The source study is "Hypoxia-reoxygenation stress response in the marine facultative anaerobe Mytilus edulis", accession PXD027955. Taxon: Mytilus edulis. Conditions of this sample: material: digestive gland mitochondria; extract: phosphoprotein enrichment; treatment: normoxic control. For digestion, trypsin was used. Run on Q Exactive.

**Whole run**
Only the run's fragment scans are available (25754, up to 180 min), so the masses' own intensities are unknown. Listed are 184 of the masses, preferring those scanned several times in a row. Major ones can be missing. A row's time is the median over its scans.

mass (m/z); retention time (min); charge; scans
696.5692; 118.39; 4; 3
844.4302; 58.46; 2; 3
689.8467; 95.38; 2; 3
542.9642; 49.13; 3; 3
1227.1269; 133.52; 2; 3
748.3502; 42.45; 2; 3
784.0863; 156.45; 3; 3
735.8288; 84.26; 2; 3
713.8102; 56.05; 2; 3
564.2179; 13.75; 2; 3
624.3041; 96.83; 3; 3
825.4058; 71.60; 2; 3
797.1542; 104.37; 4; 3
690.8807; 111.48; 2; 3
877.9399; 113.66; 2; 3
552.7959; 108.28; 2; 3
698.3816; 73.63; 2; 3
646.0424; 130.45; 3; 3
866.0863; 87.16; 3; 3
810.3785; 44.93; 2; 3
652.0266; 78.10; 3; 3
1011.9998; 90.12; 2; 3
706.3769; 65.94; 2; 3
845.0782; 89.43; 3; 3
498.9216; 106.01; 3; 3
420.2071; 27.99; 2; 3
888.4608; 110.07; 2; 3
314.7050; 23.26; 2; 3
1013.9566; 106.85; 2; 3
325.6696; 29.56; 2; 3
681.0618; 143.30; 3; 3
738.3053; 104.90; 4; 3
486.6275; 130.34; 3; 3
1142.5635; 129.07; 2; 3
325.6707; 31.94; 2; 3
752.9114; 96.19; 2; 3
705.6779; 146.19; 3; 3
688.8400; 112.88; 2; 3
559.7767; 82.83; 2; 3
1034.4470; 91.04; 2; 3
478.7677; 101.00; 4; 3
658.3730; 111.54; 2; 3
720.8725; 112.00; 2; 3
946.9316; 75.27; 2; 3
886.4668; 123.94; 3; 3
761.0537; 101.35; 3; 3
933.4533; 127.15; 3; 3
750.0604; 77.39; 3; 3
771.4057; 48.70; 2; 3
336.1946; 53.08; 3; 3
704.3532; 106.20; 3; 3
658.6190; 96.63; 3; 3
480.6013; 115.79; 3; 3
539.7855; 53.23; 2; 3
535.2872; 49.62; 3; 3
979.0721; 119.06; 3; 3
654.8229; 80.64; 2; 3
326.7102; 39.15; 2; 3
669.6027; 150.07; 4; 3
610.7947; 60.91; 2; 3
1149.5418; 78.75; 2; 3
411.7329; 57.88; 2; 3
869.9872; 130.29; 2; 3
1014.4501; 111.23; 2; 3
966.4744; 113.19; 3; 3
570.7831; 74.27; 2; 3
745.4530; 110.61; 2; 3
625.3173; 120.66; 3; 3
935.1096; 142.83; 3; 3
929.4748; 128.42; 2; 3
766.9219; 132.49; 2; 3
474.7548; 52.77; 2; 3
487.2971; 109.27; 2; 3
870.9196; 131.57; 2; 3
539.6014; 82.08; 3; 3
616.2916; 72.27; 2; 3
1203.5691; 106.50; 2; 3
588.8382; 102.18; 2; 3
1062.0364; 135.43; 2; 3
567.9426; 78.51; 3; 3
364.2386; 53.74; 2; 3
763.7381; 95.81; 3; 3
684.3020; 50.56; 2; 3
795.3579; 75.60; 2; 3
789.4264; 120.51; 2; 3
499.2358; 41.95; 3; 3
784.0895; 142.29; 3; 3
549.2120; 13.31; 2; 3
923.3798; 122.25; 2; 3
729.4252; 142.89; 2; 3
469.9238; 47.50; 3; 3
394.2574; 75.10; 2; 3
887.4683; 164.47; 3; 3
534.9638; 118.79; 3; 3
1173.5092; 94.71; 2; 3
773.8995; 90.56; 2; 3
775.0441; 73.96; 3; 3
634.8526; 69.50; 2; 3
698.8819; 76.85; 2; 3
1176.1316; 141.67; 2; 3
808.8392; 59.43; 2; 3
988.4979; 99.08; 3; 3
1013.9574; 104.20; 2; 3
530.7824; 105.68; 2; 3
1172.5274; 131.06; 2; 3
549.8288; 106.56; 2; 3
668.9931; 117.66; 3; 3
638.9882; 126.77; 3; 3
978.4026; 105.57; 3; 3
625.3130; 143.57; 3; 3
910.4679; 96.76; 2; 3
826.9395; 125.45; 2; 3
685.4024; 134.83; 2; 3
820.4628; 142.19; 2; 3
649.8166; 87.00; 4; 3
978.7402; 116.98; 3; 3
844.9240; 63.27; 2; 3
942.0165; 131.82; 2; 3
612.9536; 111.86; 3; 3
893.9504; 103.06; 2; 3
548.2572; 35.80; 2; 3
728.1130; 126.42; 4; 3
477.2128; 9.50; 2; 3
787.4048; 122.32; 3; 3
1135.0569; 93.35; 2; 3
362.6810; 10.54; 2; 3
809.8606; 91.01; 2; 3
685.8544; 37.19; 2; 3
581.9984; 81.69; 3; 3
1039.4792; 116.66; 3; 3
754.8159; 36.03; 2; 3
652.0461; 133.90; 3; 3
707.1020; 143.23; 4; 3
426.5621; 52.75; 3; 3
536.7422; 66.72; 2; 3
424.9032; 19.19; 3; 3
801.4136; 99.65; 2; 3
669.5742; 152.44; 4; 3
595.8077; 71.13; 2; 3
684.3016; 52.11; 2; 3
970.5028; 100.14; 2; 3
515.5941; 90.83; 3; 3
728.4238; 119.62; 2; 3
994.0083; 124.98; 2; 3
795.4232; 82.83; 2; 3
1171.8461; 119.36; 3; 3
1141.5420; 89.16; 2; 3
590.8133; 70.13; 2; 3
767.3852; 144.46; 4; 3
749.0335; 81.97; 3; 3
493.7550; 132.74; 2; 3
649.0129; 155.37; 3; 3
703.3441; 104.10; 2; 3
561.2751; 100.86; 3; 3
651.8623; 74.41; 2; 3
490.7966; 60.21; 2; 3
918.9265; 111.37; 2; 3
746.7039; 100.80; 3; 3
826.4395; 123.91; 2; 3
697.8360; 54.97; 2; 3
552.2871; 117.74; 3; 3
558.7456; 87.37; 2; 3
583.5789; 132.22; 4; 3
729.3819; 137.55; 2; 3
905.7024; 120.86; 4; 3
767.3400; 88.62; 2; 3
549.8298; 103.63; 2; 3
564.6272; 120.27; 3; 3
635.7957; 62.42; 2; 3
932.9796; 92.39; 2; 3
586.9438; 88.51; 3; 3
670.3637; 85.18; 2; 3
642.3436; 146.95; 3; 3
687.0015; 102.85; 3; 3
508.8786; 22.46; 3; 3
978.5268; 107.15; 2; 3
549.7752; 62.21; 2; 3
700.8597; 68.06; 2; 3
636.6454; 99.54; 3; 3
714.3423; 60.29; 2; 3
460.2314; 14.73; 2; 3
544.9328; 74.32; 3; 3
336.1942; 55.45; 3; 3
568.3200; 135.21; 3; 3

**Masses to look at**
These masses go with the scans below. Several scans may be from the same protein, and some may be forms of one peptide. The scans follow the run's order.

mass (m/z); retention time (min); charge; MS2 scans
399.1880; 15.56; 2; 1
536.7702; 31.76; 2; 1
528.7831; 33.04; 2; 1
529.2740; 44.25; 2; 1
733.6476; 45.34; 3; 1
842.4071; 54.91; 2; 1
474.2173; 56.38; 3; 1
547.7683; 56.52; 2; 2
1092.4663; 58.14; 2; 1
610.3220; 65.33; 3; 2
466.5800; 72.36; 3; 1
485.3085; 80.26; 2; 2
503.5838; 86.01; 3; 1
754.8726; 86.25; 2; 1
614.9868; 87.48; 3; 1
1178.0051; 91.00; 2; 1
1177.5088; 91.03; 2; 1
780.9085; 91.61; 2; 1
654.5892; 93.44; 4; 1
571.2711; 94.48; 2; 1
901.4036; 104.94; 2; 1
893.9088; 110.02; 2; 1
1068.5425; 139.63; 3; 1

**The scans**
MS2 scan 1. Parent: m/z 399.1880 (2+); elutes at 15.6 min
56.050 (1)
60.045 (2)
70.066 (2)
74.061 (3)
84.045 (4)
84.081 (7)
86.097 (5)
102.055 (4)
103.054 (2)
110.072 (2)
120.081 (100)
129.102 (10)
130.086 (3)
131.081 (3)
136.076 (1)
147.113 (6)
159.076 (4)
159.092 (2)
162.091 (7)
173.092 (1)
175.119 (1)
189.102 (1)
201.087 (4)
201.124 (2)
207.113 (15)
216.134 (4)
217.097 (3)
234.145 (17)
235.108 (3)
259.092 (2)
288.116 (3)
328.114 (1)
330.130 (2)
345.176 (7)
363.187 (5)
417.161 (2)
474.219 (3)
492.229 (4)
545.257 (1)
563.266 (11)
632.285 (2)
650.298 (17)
Rank 1: FSAEESK
How sure: 98%
Also possible: n/a
Protein: LLGL (MEDL_1869, A0A8S3PRL2)
Annotation: 60.045 Imm-S, 84.045 Imm-E-18, 84.081 Imm-K-17, 102.055 Imm-E, 120.081 Imm-F, 129.102 y1-18, 130.086 y1-17, 131.081 SA-28 internal, 147.113 y1, 159.076 SA internal, 173.092 AE-28 internal, 201.087 AE internal, 207.113 a2, 216.134 y2-18, 217.097 b2-18, 234.145 y2, 235.108 b2, 259.092 EE internal, 288.116 SAE internal, 330.130 AEE internal, 345.176 y3-18, 363.187 y3, 417.161 SAEE internal, 474.219 y4-18, 492.229 y4, 545.257 y5-18, 563.266 y5, 632.285 y6-18, 650.298 y6

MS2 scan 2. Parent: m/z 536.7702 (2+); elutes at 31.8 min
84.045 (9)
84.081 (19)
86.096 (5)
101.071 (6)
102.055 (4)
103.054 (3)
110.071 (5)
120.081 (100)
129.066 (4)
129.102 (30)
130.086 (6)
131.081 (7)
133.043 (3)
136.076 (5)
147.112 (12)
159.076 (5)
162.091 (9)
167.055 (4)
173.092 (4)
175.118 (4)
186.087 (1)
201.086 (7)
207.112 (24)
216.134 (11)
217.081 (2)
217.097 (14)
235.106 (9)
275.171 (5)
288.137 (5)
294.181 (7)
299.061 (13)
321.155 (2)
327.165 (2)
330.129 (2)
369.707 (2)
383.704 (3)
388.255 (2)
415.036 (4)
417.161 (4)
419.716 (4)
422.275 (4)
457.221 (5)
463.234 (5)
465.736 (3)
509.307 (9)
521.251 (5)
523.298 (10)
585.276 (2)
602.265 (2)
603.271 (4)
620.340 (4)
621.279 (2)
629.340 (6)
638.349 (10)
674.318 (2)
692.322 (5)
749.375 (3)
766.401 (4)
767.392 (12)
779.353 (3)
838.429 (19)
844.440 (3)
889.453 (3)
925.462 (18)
Compared with scan 1, this peptide measures about 275.16 Da heavier. Shared peaks include that scan's b2 and y1. Moved by the same mass: that scan's y2 to 509.307 (y4 here), y3 to 638.349 (y5 here), y4 to 767.392 (y6 here), y5 to 838.429 (y7 here), y6 to 925.462 (y8 here).
Rank 1: FSAEESKFK
How sure: 99%
Also possible: n/a
Protein: LLGL (MEDL_1869, A0A8S3PRL2)
Annotation: 84.045 Imm-E-18, 84.081 Imm-K-17, 102.055 Imm-E, 120.081 Imm-F, 129.102 y1-18, 130.086 y1-17, 131.081 SA-28 internal, 147.112 y1, 159.076 SA internal, 173.092 AE-28 internal, 201.086 AE internal, 207.112 a2, 216.134 SK internal, 217.081 ES internal, 217.097 b2-18, 235.106 b2, 288.137 b3-18, 294.181 y2, 330.129 AEE internal, 417.161 SAEE internal, 419.716 y7^2+, 422.275 y3, 463.234 y8^2+, 509.307 y4, 620.340 y5-18, 638.349 y5, 749.375 y6-18, 767.392 y6, 779.353 b7, 838.429 y7, 925.462 y8

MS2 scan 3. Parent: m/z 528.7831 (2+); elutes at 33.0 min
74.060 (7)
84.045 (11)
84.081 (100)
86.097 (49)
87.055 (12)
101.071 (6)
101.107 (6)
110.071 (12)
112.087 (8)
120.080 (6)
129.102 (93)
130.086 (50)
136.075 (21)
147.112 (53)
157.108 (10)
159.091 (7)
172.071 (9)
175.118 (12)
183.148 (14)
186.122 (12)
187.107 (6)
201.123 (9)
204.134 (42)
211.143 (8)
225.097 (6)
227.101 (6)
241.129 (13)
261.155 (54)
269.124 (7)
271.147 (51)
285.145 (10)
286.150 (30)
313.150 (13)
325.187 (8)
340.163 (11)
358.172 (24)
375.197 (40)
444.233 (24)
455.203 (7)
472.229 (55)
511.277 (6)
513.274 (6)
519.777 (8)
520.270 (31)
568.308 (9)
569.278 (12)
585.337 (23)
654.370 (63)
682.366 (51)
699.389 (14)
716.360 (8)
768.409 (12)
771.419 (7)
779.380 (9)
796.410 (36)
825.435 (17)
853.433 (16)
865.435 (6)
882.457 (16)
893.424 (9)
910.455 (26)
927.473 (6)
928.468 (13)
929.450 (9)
Rank 1: REWPINGGK
How sure: 99%
Also possible: n/a
Protein: LLGL (MEDL_1869, A0A8S3PRL2)
Annotation: 84.045 Imm-E-18, 84.081 Imm-K-17, 86.097 Imm-L/I, 87.055 Imm-N, 101.107 Imm-K, 112.087 Imm-R-17, 129.102 y1-18, 130.086 y1-17, 147.112 y1, 159.091 Imm-W, 172.071 NG internal, 183.148 PI-28 internal, 186.122 y2-18, 187.107 y2-17, 204.134 y2, 211.143 PI internal, 261.155 y3, 269.124 b2-17, 285.145 b4^2+, 286.150 b2, 325.187 PIN internal, 358.172 y4-17, 375.197 y4, 444.233 a3, 455.203 b3-17, 472.229 b3, 519.777 p-18^2+, 520.270 p-17^2+, 568.308 y6-17, 569.278 b4, 585.337 y6, 654.370 a5, 682.366 b5, 768.409 a6, 771.419 y7, 779.380 b6-17, 796.410 b6, 825.435 a7, 853.433 b7, 882.457 a8, 893.424 b8-17, 910.455 b8

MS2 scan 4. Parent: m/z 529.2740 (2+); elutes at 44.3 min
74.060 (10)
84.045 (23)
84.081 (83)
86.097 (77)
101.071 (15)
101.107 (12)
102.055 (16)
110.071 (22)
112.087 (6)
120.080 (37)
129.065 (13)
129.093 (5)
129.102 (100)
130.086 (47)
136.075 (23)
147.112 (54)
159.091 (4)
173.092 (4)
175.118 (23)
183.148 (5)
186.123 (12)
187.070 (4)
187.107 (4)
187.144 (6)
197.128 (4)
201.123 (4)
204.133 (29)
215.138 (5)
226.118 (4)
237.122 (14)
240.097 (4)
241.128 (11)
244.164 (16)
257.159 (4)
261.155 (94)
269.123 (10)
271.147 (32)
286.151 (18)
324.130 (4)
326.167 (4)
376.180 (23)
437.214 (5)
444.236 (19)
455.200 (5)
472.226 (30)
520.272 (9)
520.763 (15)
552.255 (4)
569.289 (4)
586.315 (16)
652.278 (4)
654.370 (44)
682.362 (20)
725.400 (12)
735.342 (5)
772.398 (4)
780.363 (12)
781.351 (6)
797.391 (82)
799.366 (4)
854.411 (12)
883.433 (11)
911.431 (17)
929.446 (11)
Against scan 3, the neutral mass is about 0.98 Da heavier. Shared peaks include that scan's b2, b3, b5, y1, y2 and y3. Moved by the same mass: that scan's b6 to 797.391, b7 to 854.411, b8 to 911.431, y4 to 376.180, y6 to 586.315.
Rank 1: REWPIN[Deamidated]GGK
How sure: 99%
Also possible: n/a
Protein: LLGL (MEDL_1869, A0A8S3PRL2)
Annotation: 84.045 Imm-E-18, 84.081 Imm-K-17, 86.097 Imm-L/I, 101.107 Imm-K, 102.055 Imm-E, 112.087 Imm-R-17, 129.102 y1-18, 130.086 y1-17, 147.112 y1, 159.091 Imm-W, 186.123 y2-18, 187.107 y2-17, 204.133 y2, 261.155 y3, 269.123 b2-17, 286.151 b2, 326.167 PIN[Deamidated] internal, 376.180 y4, 444.236 a3, 455.200 b3-17, 472.226 b3, 520.272 p-18^2+, 520.763 p-17^2+, 552.255 b4-17, 586.315 y6, 654.370 a5, 682.362 b5, 772.398 y7, 780.363 b6-17, 797.391 b6, 854.411 b7, 883.433 y8-18, 911.431 b8

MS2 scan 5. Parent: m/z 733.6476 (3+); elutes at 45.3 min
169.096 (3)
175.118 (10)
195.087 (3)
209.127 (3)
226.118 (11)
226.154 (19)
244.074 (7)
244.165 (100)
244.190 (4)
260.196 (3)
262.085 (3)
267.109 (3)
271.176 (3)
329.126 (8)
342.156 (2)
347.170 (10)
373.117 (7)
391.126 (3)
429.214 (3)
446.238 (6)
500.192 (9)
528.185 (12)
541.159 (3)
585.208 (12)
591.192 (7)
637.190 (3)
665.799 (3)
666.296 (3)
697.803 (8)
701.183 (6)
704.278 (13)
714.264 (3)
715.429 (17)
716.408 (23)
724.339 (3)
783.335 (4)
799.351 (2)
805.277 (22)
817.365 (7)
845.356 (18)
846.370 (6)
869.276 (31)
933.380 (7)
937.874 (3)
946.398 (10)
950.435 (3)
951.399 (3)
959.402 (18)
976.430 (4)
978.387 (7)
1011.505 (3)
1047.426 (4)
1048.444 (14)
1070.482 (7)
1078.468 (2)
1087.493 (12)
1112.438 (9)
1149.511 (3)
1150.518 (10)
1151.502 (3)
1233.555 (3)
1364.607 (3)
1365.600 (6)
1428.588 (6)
Rank 1: C[Carbamidomethyl]TEHGFINKPAC[Carbamidomethyl]M[Oxidation]DYDPK
How sure: 90%
Also possible: n/a
Protein: LLGL (MEDL_1869, A0A8S3PRL2)
Annotation: 226.154 y2-18, 244.074 b2-18, 244.165 y2, 262.085 b2, 329.126 PAC[Carbamidomethyl] internal, 342.156 HGF internal, 373.117 b3-18, 391.126 b3, 500.192 a4, 528.185 b4, 541.159 M[Oxidation]DYD internal, 585.208 b5, 591.192 PAC[Carbamidomethyl]M[Oxidation]D internal, 714.264 b6-18, 799.351 y13-17^2+, 817.365 a7, 845.356 b7, 959.402 b8, 978.387 b16^2+, 1048.444 y9-64, 1087.493 b9, 1112.438 y9

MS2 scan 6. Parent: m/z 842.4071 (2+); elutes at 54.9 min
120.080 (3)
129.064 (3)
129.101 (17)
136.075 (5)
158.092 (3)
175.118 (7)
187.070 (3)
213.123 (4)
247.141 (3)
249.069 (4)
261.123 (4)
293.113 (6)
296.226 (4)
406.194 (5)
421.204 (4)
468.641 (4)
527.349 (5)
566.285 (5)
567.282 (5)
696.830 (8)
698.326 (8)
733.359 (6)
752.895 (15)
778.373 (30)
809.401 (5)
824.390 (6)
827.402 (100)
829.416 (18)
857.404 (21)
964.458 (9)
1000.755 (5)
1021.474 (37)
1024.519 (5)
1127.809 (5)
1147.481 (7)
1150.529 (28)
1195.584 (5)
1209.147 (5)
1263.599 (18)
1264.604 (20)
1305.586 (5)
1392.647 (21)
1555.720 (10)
Rank 1: KYELEGHPYFSSAR
How sure: 99%
Also possible: n/a
Protein: E6.4.1.4B (MEDL_6467, A0A8S3QBH6)
Annotation: 120.080 Imm-F, 136.075 Imm-Y, 158.092 y1-17, 175.118 y1, 187.070 EG internal, 261.123 PY internal, 293.113 YE internal, 406.194 YEL internal, 421.204 b3, 567.282 y5, 696.830 y12^2+, 778.373 y13^2+, 809.401 y7-18, 827.402 y7, 829.416 a7, 857.404 b7, 964.458 y8, 1021.474 y9, 1150.529 y10, 1263.599 y11, 1264.604 b10, 1392.647 y12, 1555.720 y13

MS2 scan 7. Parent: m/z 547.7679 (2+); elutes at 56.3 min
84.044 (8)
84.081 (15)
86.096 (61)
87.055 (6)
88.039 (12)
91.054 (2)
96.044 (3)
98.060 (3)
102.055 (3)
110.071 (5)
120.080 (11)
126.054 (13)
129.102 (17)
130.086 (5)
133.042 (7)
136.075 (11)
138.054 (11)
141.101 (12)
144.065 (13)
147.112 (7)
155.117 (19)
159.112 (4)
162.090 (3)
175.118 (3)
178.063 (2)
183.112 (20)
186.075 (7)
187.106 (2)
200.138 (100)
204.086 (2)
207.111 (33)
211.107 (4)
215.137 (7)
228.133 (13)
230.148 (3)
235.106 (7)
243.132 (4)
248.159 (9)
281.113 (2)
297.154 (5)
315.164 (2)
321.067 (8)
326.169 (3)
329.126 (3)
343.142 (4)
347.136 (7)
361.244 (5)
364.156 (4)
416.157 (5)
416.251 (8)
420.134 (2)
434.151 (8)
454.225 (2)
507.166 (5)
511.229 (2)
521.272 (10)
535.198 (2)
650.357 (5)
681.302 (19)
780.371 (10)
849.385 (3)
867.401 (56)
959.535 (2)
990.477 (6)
Rank 1: NISVC[Carbamidomethyl]C[Carbamidomethyl]LTK
How sure: 99%
Also possible: n/a
Protein: LLGL (MEDL_1869, A0A8S3PRL2)
Annotation: 84.081 Imm-K-17, 86.096 Imm-L/I, 87.055 a1, 129.102 y1-18, 130.086 y1-17, 133.042 Imm-C(cam), 147.112 y1, 159.112 SV-28 internal, 187.106 SV internal, 200.138 a2, 211.107 b2-17, 215.137 LT internal, 228.133 b2, 230.148 y2-18, 248.159 y2, 297.154 b3-18, 315.164 b3, 321.067 C[Carbamidomethyl]C[Carbamidomethyl] internal, 329.126 SVC[Carbamidomethyl]-18 internal, 347.136 SVC[Carbamidomethyl] internal, 361.244 y3, 420.134 VC[Carbamidomethyl]C[Carbamidomethyl] internal, 434.151 C[Carbamidomethyl]C[Carbamidomethyl]L internal, 507.166 SVC[Carbamidomethyl]C[Carbamidomethyl] internal, 521.272 y4, 535.198 C[Carbamidomethyl]C[Carbamidomethyl]LT internal, 681.302 y5, 780.371 y6, 849.385 y7-18, 867.401 y7

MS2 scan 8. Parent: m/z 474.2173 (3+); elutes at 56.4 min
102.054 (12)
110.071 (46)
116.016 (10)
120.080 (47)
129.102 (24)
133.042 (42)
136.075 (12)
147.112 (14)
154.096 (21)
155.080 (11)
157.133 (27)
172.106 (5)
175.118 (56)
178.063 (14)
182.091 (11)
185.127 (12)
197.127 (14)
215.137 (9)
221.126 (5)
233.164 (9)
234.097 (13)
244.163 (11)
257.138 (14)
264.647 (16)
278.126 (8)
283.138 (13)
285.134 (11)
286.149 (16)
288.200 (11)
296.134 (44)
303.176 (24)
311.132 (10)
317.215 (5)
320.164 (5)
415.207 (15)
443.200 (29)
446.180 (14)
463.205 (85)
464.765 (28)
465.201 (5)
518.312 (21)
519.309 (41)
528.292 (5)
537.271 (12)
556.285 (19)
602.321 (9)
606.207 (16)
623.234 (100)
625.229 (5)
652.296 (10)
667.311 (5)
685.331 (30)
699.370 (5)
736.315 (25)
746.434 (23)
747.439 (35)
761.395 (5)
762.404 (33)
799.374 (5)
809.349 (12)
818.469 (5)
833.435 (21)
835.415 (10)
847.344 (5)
Rank 1: GTHFIELC[Carbamidomethyl]C[Carbamidomethyl]QR
How sure: 99%
Also possible: n/a
Protein: a variant or close relative of E6.4.1.4B (MEDL_6467, A0A8S3QBH6)
Annotation: 102.054 Imm-E, 110.071 Imm-H, 120.080 Imm-F, 133.042 Imm-C(cam), 175.118 y1, 257.138 HF-28 internal, 278.126 b3-18, 285.134 HF internal, 286.149 y2-17, 296.134 b3, 303.176 y2, 415.207 a4, 443.200 b4, 446.180 y3-17, 463.205 y3, 528.292 a5, 556.285 b5, 606.207 y4-17, 623.234 y4, 667.311 b6-18, 685.331 b6, 736.315 y5, 847.344 y6-18

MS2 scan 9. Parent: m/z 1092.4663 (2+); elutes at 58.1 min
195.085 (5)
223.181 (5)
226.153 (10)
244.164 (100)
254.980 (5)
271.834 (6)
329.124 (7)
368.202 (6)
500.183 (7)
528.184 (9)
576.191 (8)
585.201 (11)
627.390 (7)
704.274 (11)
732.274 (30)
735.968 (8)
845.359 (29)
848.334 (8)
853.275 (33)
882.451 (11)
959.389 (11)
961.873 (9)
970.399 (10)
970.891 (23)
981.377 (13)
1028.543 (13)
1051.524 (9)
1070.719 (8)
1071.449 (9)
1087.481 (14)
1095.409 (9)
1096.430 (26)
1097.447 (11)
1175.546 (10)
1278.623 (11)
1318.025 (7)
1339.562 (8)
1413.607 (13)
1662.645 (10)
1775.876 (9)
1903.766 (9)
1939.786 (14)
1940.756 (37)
Relative to scan 5, the neutral mass is about 15.00 Da lighter. The peaks in common include that scan's b4, b5, b7 and y2. Shifted by that mass, divided by the ion's charge: scan 5's b16^2+ to 970.891.
Rank 1: C[Carbamidomethyl]TEHGFIN[Deamidated]KPAC[Carbamidomethyl]MDYDPK
How sure: 65%
Also possible: C[Carbamidomethyl]TEHGFINKPAC[Carbamidomethyl]MDYDPK selected as M+1, probability 5%; another sequence or form, probability 30%
Protein: LLGL (MEDL_1869, A0A8S3PRL2), if the peptide is right
Annotation, assuming the first: 195.085 HG internal, 226.153 y2-18, 244.164 y2, 329.124 PAC[Carbamidomethyl] internal, 528.184 b4, 585.201 b5, 704.274 a6, 732.274 b6, 845.359 b7, 961.873 b16-18^2+, 970.891 b16^2+, 981.377 y8-18, 1071.449 b9-17, 1096.430 y9, 1339.562 y11, 1662.645 b14, 1940.756 b16

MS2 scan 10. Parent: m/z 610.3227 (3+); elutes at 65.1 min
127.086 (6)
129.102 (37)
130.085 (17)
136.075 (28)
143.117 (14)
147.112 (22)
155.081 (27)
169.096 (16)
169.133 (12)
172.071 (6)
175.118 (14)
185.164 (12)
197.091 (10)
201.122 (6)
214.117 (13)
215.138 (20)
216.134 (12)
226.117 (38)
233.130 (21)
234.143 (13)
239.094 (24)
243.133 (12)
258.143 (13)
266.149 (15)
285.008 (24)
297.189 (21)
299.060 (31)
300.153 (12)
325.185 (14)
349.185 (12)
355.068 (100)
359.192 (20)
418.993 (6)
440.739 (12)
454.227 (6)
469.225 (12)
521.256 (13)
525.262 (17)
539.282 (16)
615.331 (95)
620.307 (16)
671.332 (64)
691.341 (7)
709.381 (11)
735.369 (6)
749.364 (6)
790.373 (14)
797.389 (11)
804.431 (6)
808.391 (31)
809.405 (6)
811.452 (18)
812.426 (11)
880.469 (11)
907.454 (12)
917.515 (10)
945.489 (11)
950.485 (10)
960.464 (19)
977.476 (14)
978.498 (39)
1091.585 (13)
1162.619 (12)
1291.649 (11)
Rank 1: VNPGAVEAIAVHPTNPDK
How sure: 99%
Also possible: n/a
Protein: LLGL (MEDL_1869, A0A8S3PRL2)
Annotation: 129.102 y1-18, 130.085 y1-17, 147.112 y1, 197.091 b2-17, 214.117 b2, 226.117 PGA internal, 300.153 AVE internal, 325.185 PGAV internal, 359.192 y3, 454.227 y8^2+, 525.262 PGAVEA internal, 539.282 y16^3+, 671.332 y6, 790.373 y7-18, 808.391 y7, 907.454 y8, 978.498 y9, 1091.585 y10, 1162.619 y11, 1291.649 y12

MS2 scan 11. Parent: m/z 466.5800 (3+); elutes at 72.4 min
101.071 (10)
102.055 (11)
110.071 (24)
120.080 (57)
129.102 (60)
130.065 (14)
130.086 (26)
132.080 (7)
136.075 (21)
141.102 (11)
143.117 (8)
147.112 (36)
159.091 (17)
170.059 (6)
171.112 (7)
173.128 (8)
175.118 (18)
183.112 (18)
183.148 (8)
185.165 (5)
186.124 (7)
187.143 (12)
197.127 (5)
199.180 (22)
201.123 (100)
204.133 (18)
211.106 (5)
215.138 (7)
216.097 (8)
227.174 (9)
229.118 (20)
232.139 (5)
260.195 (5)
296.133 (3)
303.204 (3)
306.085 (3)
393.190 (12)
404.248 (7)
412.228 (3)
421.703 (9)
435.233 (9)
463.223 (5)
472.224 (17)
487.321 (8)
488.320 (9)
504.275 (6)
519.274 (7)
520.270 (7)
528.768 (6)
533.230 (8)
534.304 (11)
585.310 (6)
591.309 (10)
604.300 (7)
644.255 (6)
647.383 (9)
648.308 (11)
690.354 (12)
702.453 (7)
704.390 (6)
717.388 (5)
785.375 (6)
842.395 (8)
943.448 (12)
Rank 1: DLLLTGHEDGTVK
How sure: 99%
Also possible: n/a
Protein: LLGL (MEDL_1869, A0A8S3PRL2)
Annotation: 102.055 Imm-E, 110.071 Imm-H, 129.102 y1-18, 130.086 y1-17, 147.112 y1, 201.123 a2, 211.106 b2-18, 229.118 b2, 296.133 TGH internal, 393.190 y7^2+, 404.248 y4, 421.703 y8^2+, 463.223 y9-18^2+, 472.224 y9^2+, 519.274 y5, 528.768 y10^2+, 585.310 y11^2+, 648.308 y6, 785.375 y7, 842.395 y8, 943.448 y9

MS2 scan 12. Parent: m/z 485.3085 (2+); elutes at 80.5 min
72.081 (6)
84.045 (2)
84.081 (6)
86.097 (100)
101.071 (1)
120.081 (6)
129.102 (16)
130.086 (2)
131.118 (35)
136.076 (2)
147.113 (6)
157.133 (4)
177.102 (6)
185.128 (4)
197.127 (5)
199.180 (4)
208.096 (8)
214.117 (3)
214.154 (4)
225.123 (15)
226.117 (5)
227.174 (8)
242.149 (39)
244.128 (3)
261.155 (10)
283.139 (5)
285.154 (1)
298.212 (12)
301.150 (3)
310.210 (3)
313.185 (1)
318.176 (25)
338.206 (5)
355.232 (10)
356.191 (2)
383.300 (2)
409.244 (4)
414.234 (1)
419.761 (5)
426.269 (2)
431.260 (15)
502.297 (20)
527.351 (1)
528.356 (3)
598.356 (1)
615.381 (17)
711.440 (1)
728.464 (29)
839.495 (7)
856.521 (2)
Rank 1: LQLLAIGNK
How sure: 99%
Also possible: n/a
Protein: LLGL (MEDL_1869, A0A8S3PRL2)
Annotation: 84.045 Imm-Q-17, 84.081 Imm-K-17, 86.097 Imm-L/I, 101.071 Imm-Q, 129.102 y1-18, 130.086 y1-17, 147.113 y1, 157.133 LA-28 internal, 185.128 LA internal, 199.180 LL-28 internal, 214.154 a2, 225.123 b2-17, 227.174 LL internal, 242.149 b2, 244.128 y2-17, 261.155 y2, 285.154 IGN internal, 298.212 LLA internal, 301.150 y3-17, 318.176 y3, 338.206 b3-17, 355.232 b3, 356.191 AIGN internal, 414.234 y4-17, 426.269 QLLA internal, 431.260 y4, 502.297 y5, 598.356 y6-17, 615.381 y6, 711.440 y7-17, 728.464 y7, 839.495 y8-17, 856.521 y8

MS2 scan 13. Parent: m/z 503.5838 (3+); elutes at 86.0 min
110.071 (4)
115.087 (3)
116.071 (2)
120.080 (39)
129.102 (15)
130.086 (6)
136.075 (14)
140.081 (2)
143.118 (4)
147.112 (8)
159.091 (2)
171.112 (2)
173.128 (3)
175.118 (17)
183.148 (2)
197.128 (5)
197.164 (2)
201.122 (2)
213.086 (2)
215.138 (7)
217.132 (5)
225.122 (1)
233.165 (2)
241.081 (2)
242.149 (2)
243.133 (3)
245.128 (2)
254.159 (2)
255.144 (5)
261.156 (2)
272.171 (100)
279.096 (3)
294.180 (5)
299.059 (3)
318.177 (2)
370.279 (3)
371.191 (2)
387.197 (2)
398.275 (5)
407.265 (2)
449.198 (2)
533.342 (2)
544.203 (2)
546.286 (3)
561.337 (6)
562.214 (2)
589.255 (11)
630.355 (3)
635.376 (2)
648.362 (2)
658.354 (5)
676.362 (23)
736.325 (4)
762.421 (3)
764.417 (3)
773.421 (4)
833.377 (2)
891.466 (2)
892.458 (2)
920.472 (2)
Rank 1: KVGIYDPFSDDPR
How sure: 99%
Also possible: n/a
Protein: LLGL (MEDL_1869, A0A8S3PRL2)
Annotation: 120.080 Imm-F, 136.075 Imm-Y, 143.118 GI-28 internal, 171.112 GI internal, 175.118 y1, 213.086 DP internal, 217.132 PF-28 internal, 245.128 PF internal, 254.159 y2-18, 255.144 y2-17, 272.171 y2, 279.096 YD internal, 370.279 a4, 387.197 y3, 398.275 b4, 449.198 GIYD internal, 533.342 a5, 561.337 b5, 562.214 PFSDD internal, 589.255 y5, 658.354 b6-18, 676.362 b6, 736.325 y6, 773.421 b7, 833.377 y7

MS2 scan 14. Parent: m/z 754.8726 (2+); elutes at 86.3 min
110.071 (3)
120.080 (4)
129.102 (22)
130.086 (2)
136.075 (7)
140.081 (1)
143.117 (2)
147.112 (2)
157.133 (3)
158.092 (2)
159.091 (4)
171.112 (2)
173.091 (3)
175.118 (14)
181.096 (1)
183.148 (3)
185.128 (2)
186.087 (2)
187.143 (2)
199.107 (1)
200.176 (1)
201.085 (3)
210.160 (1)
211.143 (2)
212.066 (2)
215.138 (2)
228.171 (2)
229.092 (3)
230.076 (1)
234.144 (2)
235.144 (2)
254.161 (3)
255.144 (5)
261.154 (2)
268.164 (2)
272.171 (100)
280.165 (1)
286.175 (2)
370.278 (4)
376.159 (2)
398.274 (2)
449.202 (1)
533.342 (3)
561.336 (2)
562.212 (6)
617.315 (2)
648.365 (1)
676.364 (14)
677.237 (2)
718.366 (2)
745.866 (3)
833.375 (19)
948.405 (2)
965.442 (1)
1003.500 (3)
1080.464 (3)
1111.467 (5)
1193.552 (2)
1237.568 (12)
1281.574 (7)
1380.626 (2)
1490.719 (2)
The same neutral mass as scan 13, at another charge and at about the same time. Shared peaks include scan 13's b4, b5, b6, y1, y2 and y7.
Rank 1: KVGIYDPFSDDPR
How sure: 99%
Also possible: n/a
Protein: LLGL (MEDL_1869, A0A8S3PRL2)
Annotation: 120.080 Imm-F, 136.075 Imm-Y, 143.117 GI-28 internal, 158.092 y1-17, 171.112 GI internal, 175.118 y1, 200.176 a2, 210.160 b2-18, 211.143 b2-17, 228.171 b2, 254.161 y2-18, 255.144 y2-17, 268.164 b3-17, 272.171 y2, 370.278 a4, 398.274 b4, 449.202 GIYD internal, 533.342 a5, 561.336 b5, 562.212 PFSDD internal, 648.365 a6, 676.364 b6, 745.866 p-18^2+, 833.375 y7, 948.405 y8, 1111.467 y9, 1237.568 b11, 1281.574 y11, 1380.626 y12

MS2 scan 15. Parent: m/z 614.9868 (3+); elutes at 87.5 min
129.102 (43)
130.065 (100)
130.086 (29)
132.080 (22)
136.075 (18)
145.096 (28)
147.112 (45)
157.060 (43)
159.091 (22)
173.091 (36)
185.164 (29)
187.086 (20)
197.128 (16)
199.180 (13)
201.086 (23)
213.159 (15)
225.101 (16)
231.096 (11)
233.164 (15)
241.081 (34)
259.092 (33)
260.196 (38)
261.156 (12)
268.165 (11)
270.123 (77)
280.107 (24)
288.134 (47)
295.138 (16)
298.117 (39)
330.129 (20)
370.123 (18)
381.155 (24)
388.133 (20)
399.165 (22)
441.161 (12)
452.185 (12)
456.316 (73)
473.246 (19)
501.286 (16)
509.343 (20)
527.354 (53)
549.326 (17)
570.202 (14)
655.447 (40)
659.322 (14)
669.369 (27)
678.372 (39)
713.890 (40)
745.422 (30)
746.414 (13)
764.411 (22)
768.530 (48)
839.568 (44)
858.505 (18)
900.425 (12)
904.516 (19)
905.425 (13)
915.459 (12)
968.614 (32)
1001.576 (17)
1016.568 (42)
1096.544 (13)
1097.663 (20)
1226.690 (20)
Rank 1: EWTAEEEEALKAPVIK
How sure: 99%
Also possible: n/a
Protein: E6.4.1.4B (MEDL_6467, A0A8S3QBH6)
Annotation: 129.102 y1-18, 130.086 y1-17, 145.096 TA-28 internal, 147.112 y1, 159.091 Imm-W, 173.091 TA internal, 185.164 VI-28 internal, 197.128 PV internal, 201.086 AE internal, 213.159 VI internal, 231.096 EE-28 internal, 241.081 EE-18 internal, 259.092 EE internal, 260.196 y2, 268.165 APV internal, 288.134 a2, 298.117 b2-18, 330.129 AEE internal, 370.123 EEE-18 internal, 388.133 EEE internal, 399.165 b3-18, 456.316 y4, 527.354 y5, 549.326 y10^2+, 655.447 y6, 669.369 y12-18^2+, 678.372 y12^2+, 713.890 y13^2+, 764.411 y14^2+, 768.530 y7, 839.568 y8, 968.614 y9, 1226.690 y11

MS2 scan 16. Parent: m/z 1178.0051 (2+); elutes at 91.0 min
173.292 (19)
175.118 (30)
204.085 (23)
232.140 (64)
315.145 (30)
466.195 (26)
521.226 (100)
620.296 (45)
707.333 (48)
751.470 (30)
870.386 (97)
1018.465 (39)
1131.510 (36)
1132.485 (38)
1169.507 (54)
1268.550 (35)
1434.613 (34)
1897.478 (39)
Rank 1: WQADDLENNHNFYSVSSDGR selected as M+1
How sure: 75%
Also possible: WQADDLENN[Deamidated]HNFYSVSSDGR, probability 10%; another sequence or form, probability 15%
Protein: DNAI1 (MEDL_55957, A0A8S3UJ48)
Annotation, assuming the first: 175.118 y1, 232.140 y2, 315.145 b2, 521.226 y5, 620.296 y6, 707.333 y7, 870.386 y8, 1131.510 y10, 1268.550 y11

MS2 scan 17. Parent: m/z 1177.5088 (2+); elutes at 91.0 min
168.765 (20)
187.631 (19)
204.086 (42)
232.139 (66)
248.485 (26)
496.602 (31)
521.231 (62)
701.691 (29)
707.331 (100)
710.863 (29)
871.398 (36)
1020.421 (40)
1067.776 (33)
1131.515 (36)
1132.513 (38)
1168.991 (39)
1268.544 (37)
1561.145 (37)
Rank 1: WQADDLENNHNFYSVSSDGR
How sure: 90%
Also possible: n/a
Protein: DNAI1 (MEDL_55957, A0A8S3UJ48)
Annotation: 232.139 y2, 521.231 y5, 707.331 y7, 1020.421 y18^2+, 1131.515 y10, 1132.513 y10 iso1, 1168.991 p-17^2+, 1268.544 y11

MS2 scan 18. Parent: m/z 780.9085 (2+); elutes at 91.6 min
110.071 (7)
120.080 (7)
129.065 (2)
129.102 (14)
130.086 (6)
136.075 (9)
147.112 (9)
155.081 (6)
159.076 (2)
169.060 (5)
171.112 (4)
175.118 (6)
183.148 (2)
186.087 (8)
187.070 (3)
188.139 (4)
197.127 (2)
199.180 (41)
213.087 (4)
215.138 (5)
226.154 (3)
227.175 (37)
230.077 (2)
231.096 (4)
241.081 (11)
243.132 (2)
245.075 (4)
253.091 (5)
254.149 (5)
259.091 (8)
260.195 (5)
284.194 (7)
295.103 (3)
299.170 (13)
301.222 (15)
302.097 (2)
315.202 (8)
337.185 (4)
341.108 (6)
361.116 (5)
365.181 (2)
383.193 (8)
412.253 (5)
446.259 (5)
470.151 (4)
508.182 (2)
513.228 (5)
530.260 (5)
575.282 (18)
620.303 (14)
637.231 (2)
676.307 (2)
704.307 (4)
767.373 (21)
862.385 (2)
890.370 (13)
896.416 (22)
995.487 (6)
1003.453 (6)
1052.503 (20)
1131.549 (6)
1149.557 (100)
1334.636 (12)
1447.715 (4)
Rank 1: ILGQPGVEFC[Propionamide]GELK
How sure: 90%
Also possible: n/a
Protein: LLGL (MEDL_1869, A0A8S3PRL2)
Annotation: 120.080 Imm-F, 129.102 y1-18, 130.086 y1-17, 147.112 y1, 155.081 PG internal, 159.076 GE-28 internal, 169.060 GE-18 internal, 171.112 LG internal, 186.087 GQ internal, 187.070 GE internal, 199.180 a2, 215.138 EL-28 internal, 227.175 b2, 243.132 EL internal, 254.149 PGV internal, 260.195 y2, 284.194 b3, 299.170 LGQ internal, 361.116 C[Propionamide]GE internal, 383.193 PGVE internal, 412.253 b4, 446.259 y4, 508.182 EFC[Propionamide]G internal, 530.260 PGVEF internal, 575.282 y10^2+, 620.303 y5, 704.307 PGVEFC[Propionamide] internal, 767.373 y6, 896.416 y7, 995.487 y8, 1052.503 y9, 1131.549 y10-18, 1149.557 y10, 1334.636 y12, 1447.715 y13

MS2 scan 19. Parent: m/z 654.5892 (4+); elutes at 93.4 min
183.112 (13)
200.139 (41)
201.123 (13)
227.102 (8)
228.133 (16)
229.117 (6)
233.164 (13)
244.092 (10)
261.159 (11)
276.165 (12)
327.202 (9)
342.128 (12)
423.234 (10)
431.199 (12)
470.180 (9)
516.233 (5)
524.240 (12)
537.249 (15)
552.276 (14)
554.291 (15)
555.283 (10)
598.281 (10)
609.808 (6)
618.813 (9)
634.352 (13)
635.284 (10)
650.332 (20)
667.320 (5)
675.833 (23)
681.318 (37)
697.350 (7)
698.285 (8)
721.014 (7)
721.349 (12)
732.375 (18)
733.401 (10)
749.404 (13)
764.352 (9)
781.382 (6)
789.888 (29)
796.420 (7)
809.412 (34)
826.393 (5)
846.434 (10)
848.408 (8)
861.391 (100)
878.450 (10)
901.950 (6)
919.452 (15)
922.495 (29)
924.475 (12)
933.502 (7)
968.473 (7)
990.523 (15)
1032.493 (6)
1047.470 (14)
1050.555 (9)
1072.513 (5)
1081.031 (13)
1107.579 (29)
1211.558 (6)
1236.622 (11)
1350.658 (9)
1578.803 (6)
Rank 1: NLVKPEDQLDLNEGQLKEEFTR
How sure: 99%
Also possible: n/a
Protein: DNAI1 (MEDL_55957, A0A8S3UJ48)
Annotation: 200.139 a2, 201.123 LD-28 internal, 227.102 PE internal, 228.133 b2, 229.117 LD internal, 244.092 DQ internal, 276.165 y2, 327.202 b3, 342.128 PED internal, 423.234 y3, 552.276 y4, 554.291 y9^2+, 609.808 y10-18^2+, 618.813 y10^2+, 650.332 p-17^4+, 667.320 y11-17^2+, 675.833 y11^2+, 681.318 y5, 721.014 y18^3+, 721.349 y18^3+ iso1, 732.375 y12^2+, 781.382 y13-17^2+, 789.888 y13^2+, 796.420 b7, 809.412 y6, 846.434 y14^2+, 901.950 y15-17^2+, 922.495 y7, 924.475 b8, 1032.493 y17^2+, 1050.555 y8, 1072.513 y18-17^2+, 1107.579 y9, 1236.622 y10, 1350.658 y11

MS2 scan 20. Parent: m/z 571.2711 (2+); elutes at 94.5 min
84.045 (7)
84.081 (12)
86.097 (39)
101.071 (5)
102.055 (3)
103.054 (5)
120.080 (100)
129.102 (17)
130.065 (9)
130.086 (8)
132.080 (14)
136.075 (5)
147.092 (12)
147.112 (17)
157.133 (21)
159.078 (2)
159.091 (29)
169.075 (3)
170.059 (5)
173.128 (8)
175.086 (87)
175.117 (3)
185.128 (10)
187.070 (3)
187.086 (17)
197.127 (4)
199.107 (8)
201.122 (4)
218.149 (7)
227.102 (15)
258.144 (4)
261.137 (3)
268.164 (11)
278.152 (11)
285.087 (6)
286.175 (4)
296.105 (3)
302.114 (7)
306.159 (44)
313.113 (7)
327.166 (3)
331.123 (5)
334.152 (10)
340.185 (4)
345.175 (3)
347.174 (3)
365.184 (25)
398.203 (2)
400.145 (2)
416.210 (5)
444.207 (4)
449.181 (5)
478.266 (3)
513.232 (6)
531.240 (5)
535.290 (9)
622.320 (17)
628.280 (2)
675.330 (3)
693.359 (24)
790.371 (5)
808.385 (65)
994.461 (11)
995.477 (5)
Rank 1: FWDASGLSMK
How sure: 99%
Also possible: n/a
Protein: LLGL (MEDL_1869, A0A8S3PRL2)
Annotation: 84.081 Imm-K-17, 86.097 Imm-L/I, 120.080 Imm-F, 129.102 y1-18, 130.086 y1-17, 147.112 y1, 159.078 AS internal, 159.091 Imm-W, 173.128 LS-28 internal, 187.070 DA internal, 201.122 LS internal, 258.144 SGL internal, 278.152 y2, 302.114 WD internal, 306.159 a2, 331.123 DASG internal, 334.152 b2, 345.175 SGLS internal, 347.174 y3-18, 365.184 y3, 449.181 b3, 478.266 y4, 535.290 y5, 622.320 y6, 693.359 y7, 790.371 y8-18, 808.385 y8, 994.461 y9

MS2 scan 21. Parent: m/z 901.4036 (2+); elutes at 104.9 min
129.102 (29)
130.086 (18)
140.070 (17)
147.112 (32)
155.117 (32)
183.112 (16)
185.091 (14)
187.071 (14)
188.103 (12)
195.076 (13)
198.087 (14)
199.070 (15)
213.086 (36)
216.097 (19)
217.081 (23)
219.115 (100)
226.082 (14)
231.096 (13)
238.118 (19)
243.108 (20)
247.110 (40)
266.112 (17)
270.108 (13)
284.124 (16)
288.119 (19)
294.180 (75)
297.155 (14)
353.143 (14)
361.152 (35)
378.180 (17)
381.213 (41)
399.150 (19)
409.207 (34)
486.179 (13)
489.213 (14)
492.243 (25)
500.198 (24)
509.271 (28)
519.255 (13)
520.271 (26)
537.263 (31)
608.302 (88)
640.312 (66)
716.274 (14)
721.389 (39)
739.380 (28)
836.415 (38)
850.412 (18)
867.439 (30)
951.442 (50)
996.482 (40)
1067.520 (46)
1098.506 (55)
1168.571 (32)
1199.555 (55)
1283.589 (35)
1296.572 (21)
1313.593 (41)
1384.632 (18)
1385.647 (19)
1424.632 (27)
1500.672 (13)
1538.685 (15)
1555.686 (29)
Rank 1: M[Oxidation]VNQNTFDDIAQDFK
How sure: 99%
Also possible: n/a
Protein: DNAI1 (MEDL_55957, A0A8S3UJ48)
Annotation: 129.102 y1-18, 130.086 y1-17, 147.112 y1, 183.112 b2-64, 188.103 NT-28 internal, 198.087 NT-18 internal, 216.097 NT internal, 219.115 a2, 243.108 NQ internal, 247.110 b2, 294.180 y2, 297.155 b3-64, 361.152 b3, 409.207 y3, 489.213 b4, 519.255 y4-18, 537.263 y4, 608.302 y5, 721.389 y6, 836.415 y7, 951.442 y8, 1098.506 y9, 1199.555 y10, 1296.572 y11-17, 1313.593 y11, 1424.632 y12-17, 1538.685 y13-17, 1555.686 y13
Probable second peptide in the scan: ETADTDTAEQVMQSFK [z=2] - 231.096 b2, 381.213 y3, 509.271 y4, 640.312 y5, 739.380 y6, 867.439 y7, 996.482 y8, 1067.520 y9, 1168.571 y10, 1283.589 y11, 1384.632 y12

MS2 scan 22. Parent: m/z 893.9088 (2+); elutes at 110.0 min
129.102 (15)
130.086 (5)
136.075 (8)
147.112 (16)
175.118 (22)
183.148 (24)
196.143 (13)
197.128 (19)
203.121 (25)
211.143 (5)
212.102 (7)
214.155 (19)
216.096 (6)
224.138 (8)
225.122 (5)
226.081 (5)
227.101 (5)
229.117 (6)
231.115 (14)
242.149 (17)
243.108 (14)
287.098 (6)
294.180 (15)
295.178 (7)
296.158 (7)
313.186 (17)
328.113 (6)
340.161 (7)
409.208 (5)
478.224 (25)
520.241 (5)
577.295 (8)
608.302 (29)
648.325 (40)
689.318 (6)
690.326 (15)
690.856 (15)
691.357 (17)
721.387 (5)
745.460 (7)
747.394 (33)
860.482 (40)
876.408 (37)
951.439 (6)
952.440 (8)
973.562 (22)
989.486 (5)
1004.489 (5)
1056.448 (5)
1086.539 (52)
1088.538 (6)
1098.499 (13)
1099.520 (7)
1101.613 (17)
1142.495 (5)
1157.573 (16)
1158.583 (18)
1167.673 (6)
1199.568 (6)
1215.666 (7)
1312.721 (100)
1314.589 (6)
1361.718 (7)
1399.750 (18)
Rank 1: MVNQNTFDDIAQDFK selected as M+1
How sure: 55%
Also possible: MVNQN[Deamidated]TFDDIAQDFK, probability 40%
Protein: DNAI1 (MEDL_55957, A0A8S3UJ48)
Annotation, assuming the first: 129.102 y1-18, 130.086 y1-17, 147.112 y1, 203.121 a2, 231.115 b2, 294.180 y2, 409.208 y3, 520.241 y4-17, 608.302 y5, 721.387 y6, 951.439 y8, 952.440 y8 iso1, 1098.499 y9

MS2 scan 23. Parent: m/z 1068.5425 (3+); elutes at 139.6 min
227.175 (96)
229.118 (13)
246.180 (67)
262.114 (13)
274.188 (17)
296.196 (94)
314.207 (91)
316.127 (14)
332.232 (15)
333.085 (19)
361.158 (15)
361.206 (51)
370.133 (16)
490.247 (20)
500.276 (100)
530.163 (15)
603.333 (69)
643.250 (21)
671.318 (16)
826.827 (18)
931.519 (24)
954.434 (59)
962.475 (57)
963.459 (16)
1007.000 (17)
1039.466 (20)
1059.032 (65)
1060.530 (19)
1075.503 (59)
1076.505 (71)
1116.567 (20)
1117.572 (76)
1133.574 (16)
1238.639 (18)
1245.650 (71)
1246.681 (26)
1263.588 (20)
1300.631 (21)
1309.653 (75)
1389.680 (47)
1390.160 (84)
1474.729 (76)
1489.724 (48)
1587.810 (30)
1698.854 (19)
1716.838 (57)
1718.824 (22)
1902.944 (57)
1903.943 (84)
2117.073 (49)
Rank 1: LISLC[Carbamidomethyl]GDNTITLWEINDKGENTILEDVK
How sure: 99%
Also possible: n/a
Protein: LLGL (MEDL_1869, A0A8S3PRL2)
Annotation: 227.175 b2, 246.180 y2, 296.196 b3-18, 314.207 b3, 316.127 WE internal, 333.085 C[Carbamidomethyl]GD internal, 361.206 y3, 490.247 y4, 603.333 y5, 931.519 y8, 1059.032 y18^2+, 1117.572 y10, 1245.650 y11, 1300.631 y23-17^2+, 1474.729 y13, 1587.810 y14, 1698.854 y15-18, 1716.838 y15, 1902.944 y16, 1903.943 y16 iso1, 2117.073 y18

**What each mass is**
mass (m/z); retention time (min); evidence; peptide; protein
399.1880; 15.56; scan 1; FSAEESK; LLGL (A0A8S3PRL2)
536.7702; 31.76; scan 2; FSAEESKFK; LLGL (A0A8S3PRL2)
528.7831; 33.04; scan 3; REWPINGGK; LLGL (A0A8S3PRL2)
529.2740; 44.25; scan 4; REWPIN[Deamidated]GGK; LLGL (A0A8S3PRL2)
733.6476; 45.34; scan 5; C[Carbamidomethyl]TEHGFINKPAC[Carbamidomethyl]M[Oxidation]DYDPK; LLGL (A0A8S3PRL2)
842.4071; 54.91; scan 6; KYELEGHPYFSSAR; E6.4.1.4B (A0A8S3QBH6)
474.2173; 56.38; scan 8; GTHFIELC[Carbamidomethyl]C[Carbamidomethyl]QR; a variant or close relative of E6.4.1.4B (A0A8S3QBH6)
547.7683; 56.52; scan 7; NISVC[Carbamidomethyl]C[Carbamidomethyl]LTK; LLGL (A0A8S3PRL2)
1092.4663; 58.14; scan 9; C[Carbamidomethyl]TEHGFIN[Deamidated]KPAC[Carbamidomethyl]MDYDPK (uncertain); LLGL (A0A8S3PRL2), if the peptide is right
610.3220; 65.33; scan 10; VNPGAVEAIAVHPTNPDK; LLGL (A0A8S3PRL2)
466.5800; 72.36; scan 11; DLLLTGHEDGTVK; LLGL (A0A8S3PRL2)
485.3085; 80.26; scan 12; LQLLAIGNK; LLGL (A0A8S3PRL2)
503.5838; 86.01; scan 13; KVGIYDPFSDDPR; LLGL (A0A8S3PRL2)
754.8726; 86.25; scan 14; KVGIYDPFSDDPR; LLGL (A0A8S3PRL2)
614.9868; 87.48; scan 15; EWTAEEEEALKAPVIK; E6.4.1.4B (A0A8S3QBH6)
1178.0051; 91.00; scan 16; WQADDLENNHNFYSVSSDGR selected as M+1 (uncertain); DNAI1 (A0A8S3UJ48)
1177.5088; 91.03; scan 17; WQADDLENNHNFYSVSSDGR; DNAI1 (A0A8S3UJ48)
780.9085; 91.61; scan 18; ILGQPGVEFC[Propionamide]GELK; LLGL (A0A8S3PRL2)
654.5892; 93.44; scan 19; NLVKPEDQLDLNEGQLKEEFTR; DNAI1 (A0A8S3UJ48)
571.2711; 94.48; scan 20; FWDASGLSMK; LLGL (A0A8S3PRL2)
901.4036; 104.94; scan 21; M[Oxidation]VNQNTFDDIAQDFK; DNAI1 (A0A8S3UJ48)
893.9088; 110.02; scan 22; MVNQNTFDDIAQDFK selected as M+1 (uncertain); DNAI1 (A0A8S3UJ48)
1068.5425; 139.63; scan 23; LISLC[Carbamidomethyl]GDNTITLWEINDKGENTILEDVK; LLGL (A0A8S3PRL2)

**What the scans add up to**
- Scans 1, 2, 3, 4, 5, 7, 10, 11, 12, 13, 14, 18, 20 and 23: 12 peptides of LLGL (MEDL_1869, A0A8S3PRL2). These scans cover residues 235-261, 267-280, 297-324, 328-345, 389-406, 623-631, 641-663 and 697-709 of its 1328 residues. Scan 9 may belong here too.
- Scans 6, 8 and 15: 3 peptides of E6.4.1.4B (MEDL_6467, A0A8S3QBH6) or of its close relatives.
- Scans 16, 17, 19, 21 and 22: 3 peptides of DNAI1 (MEDL_55957, A0A8S3UJ48). These scans cover residues 66-87, 301-315 and 450-469 of its 731 residues.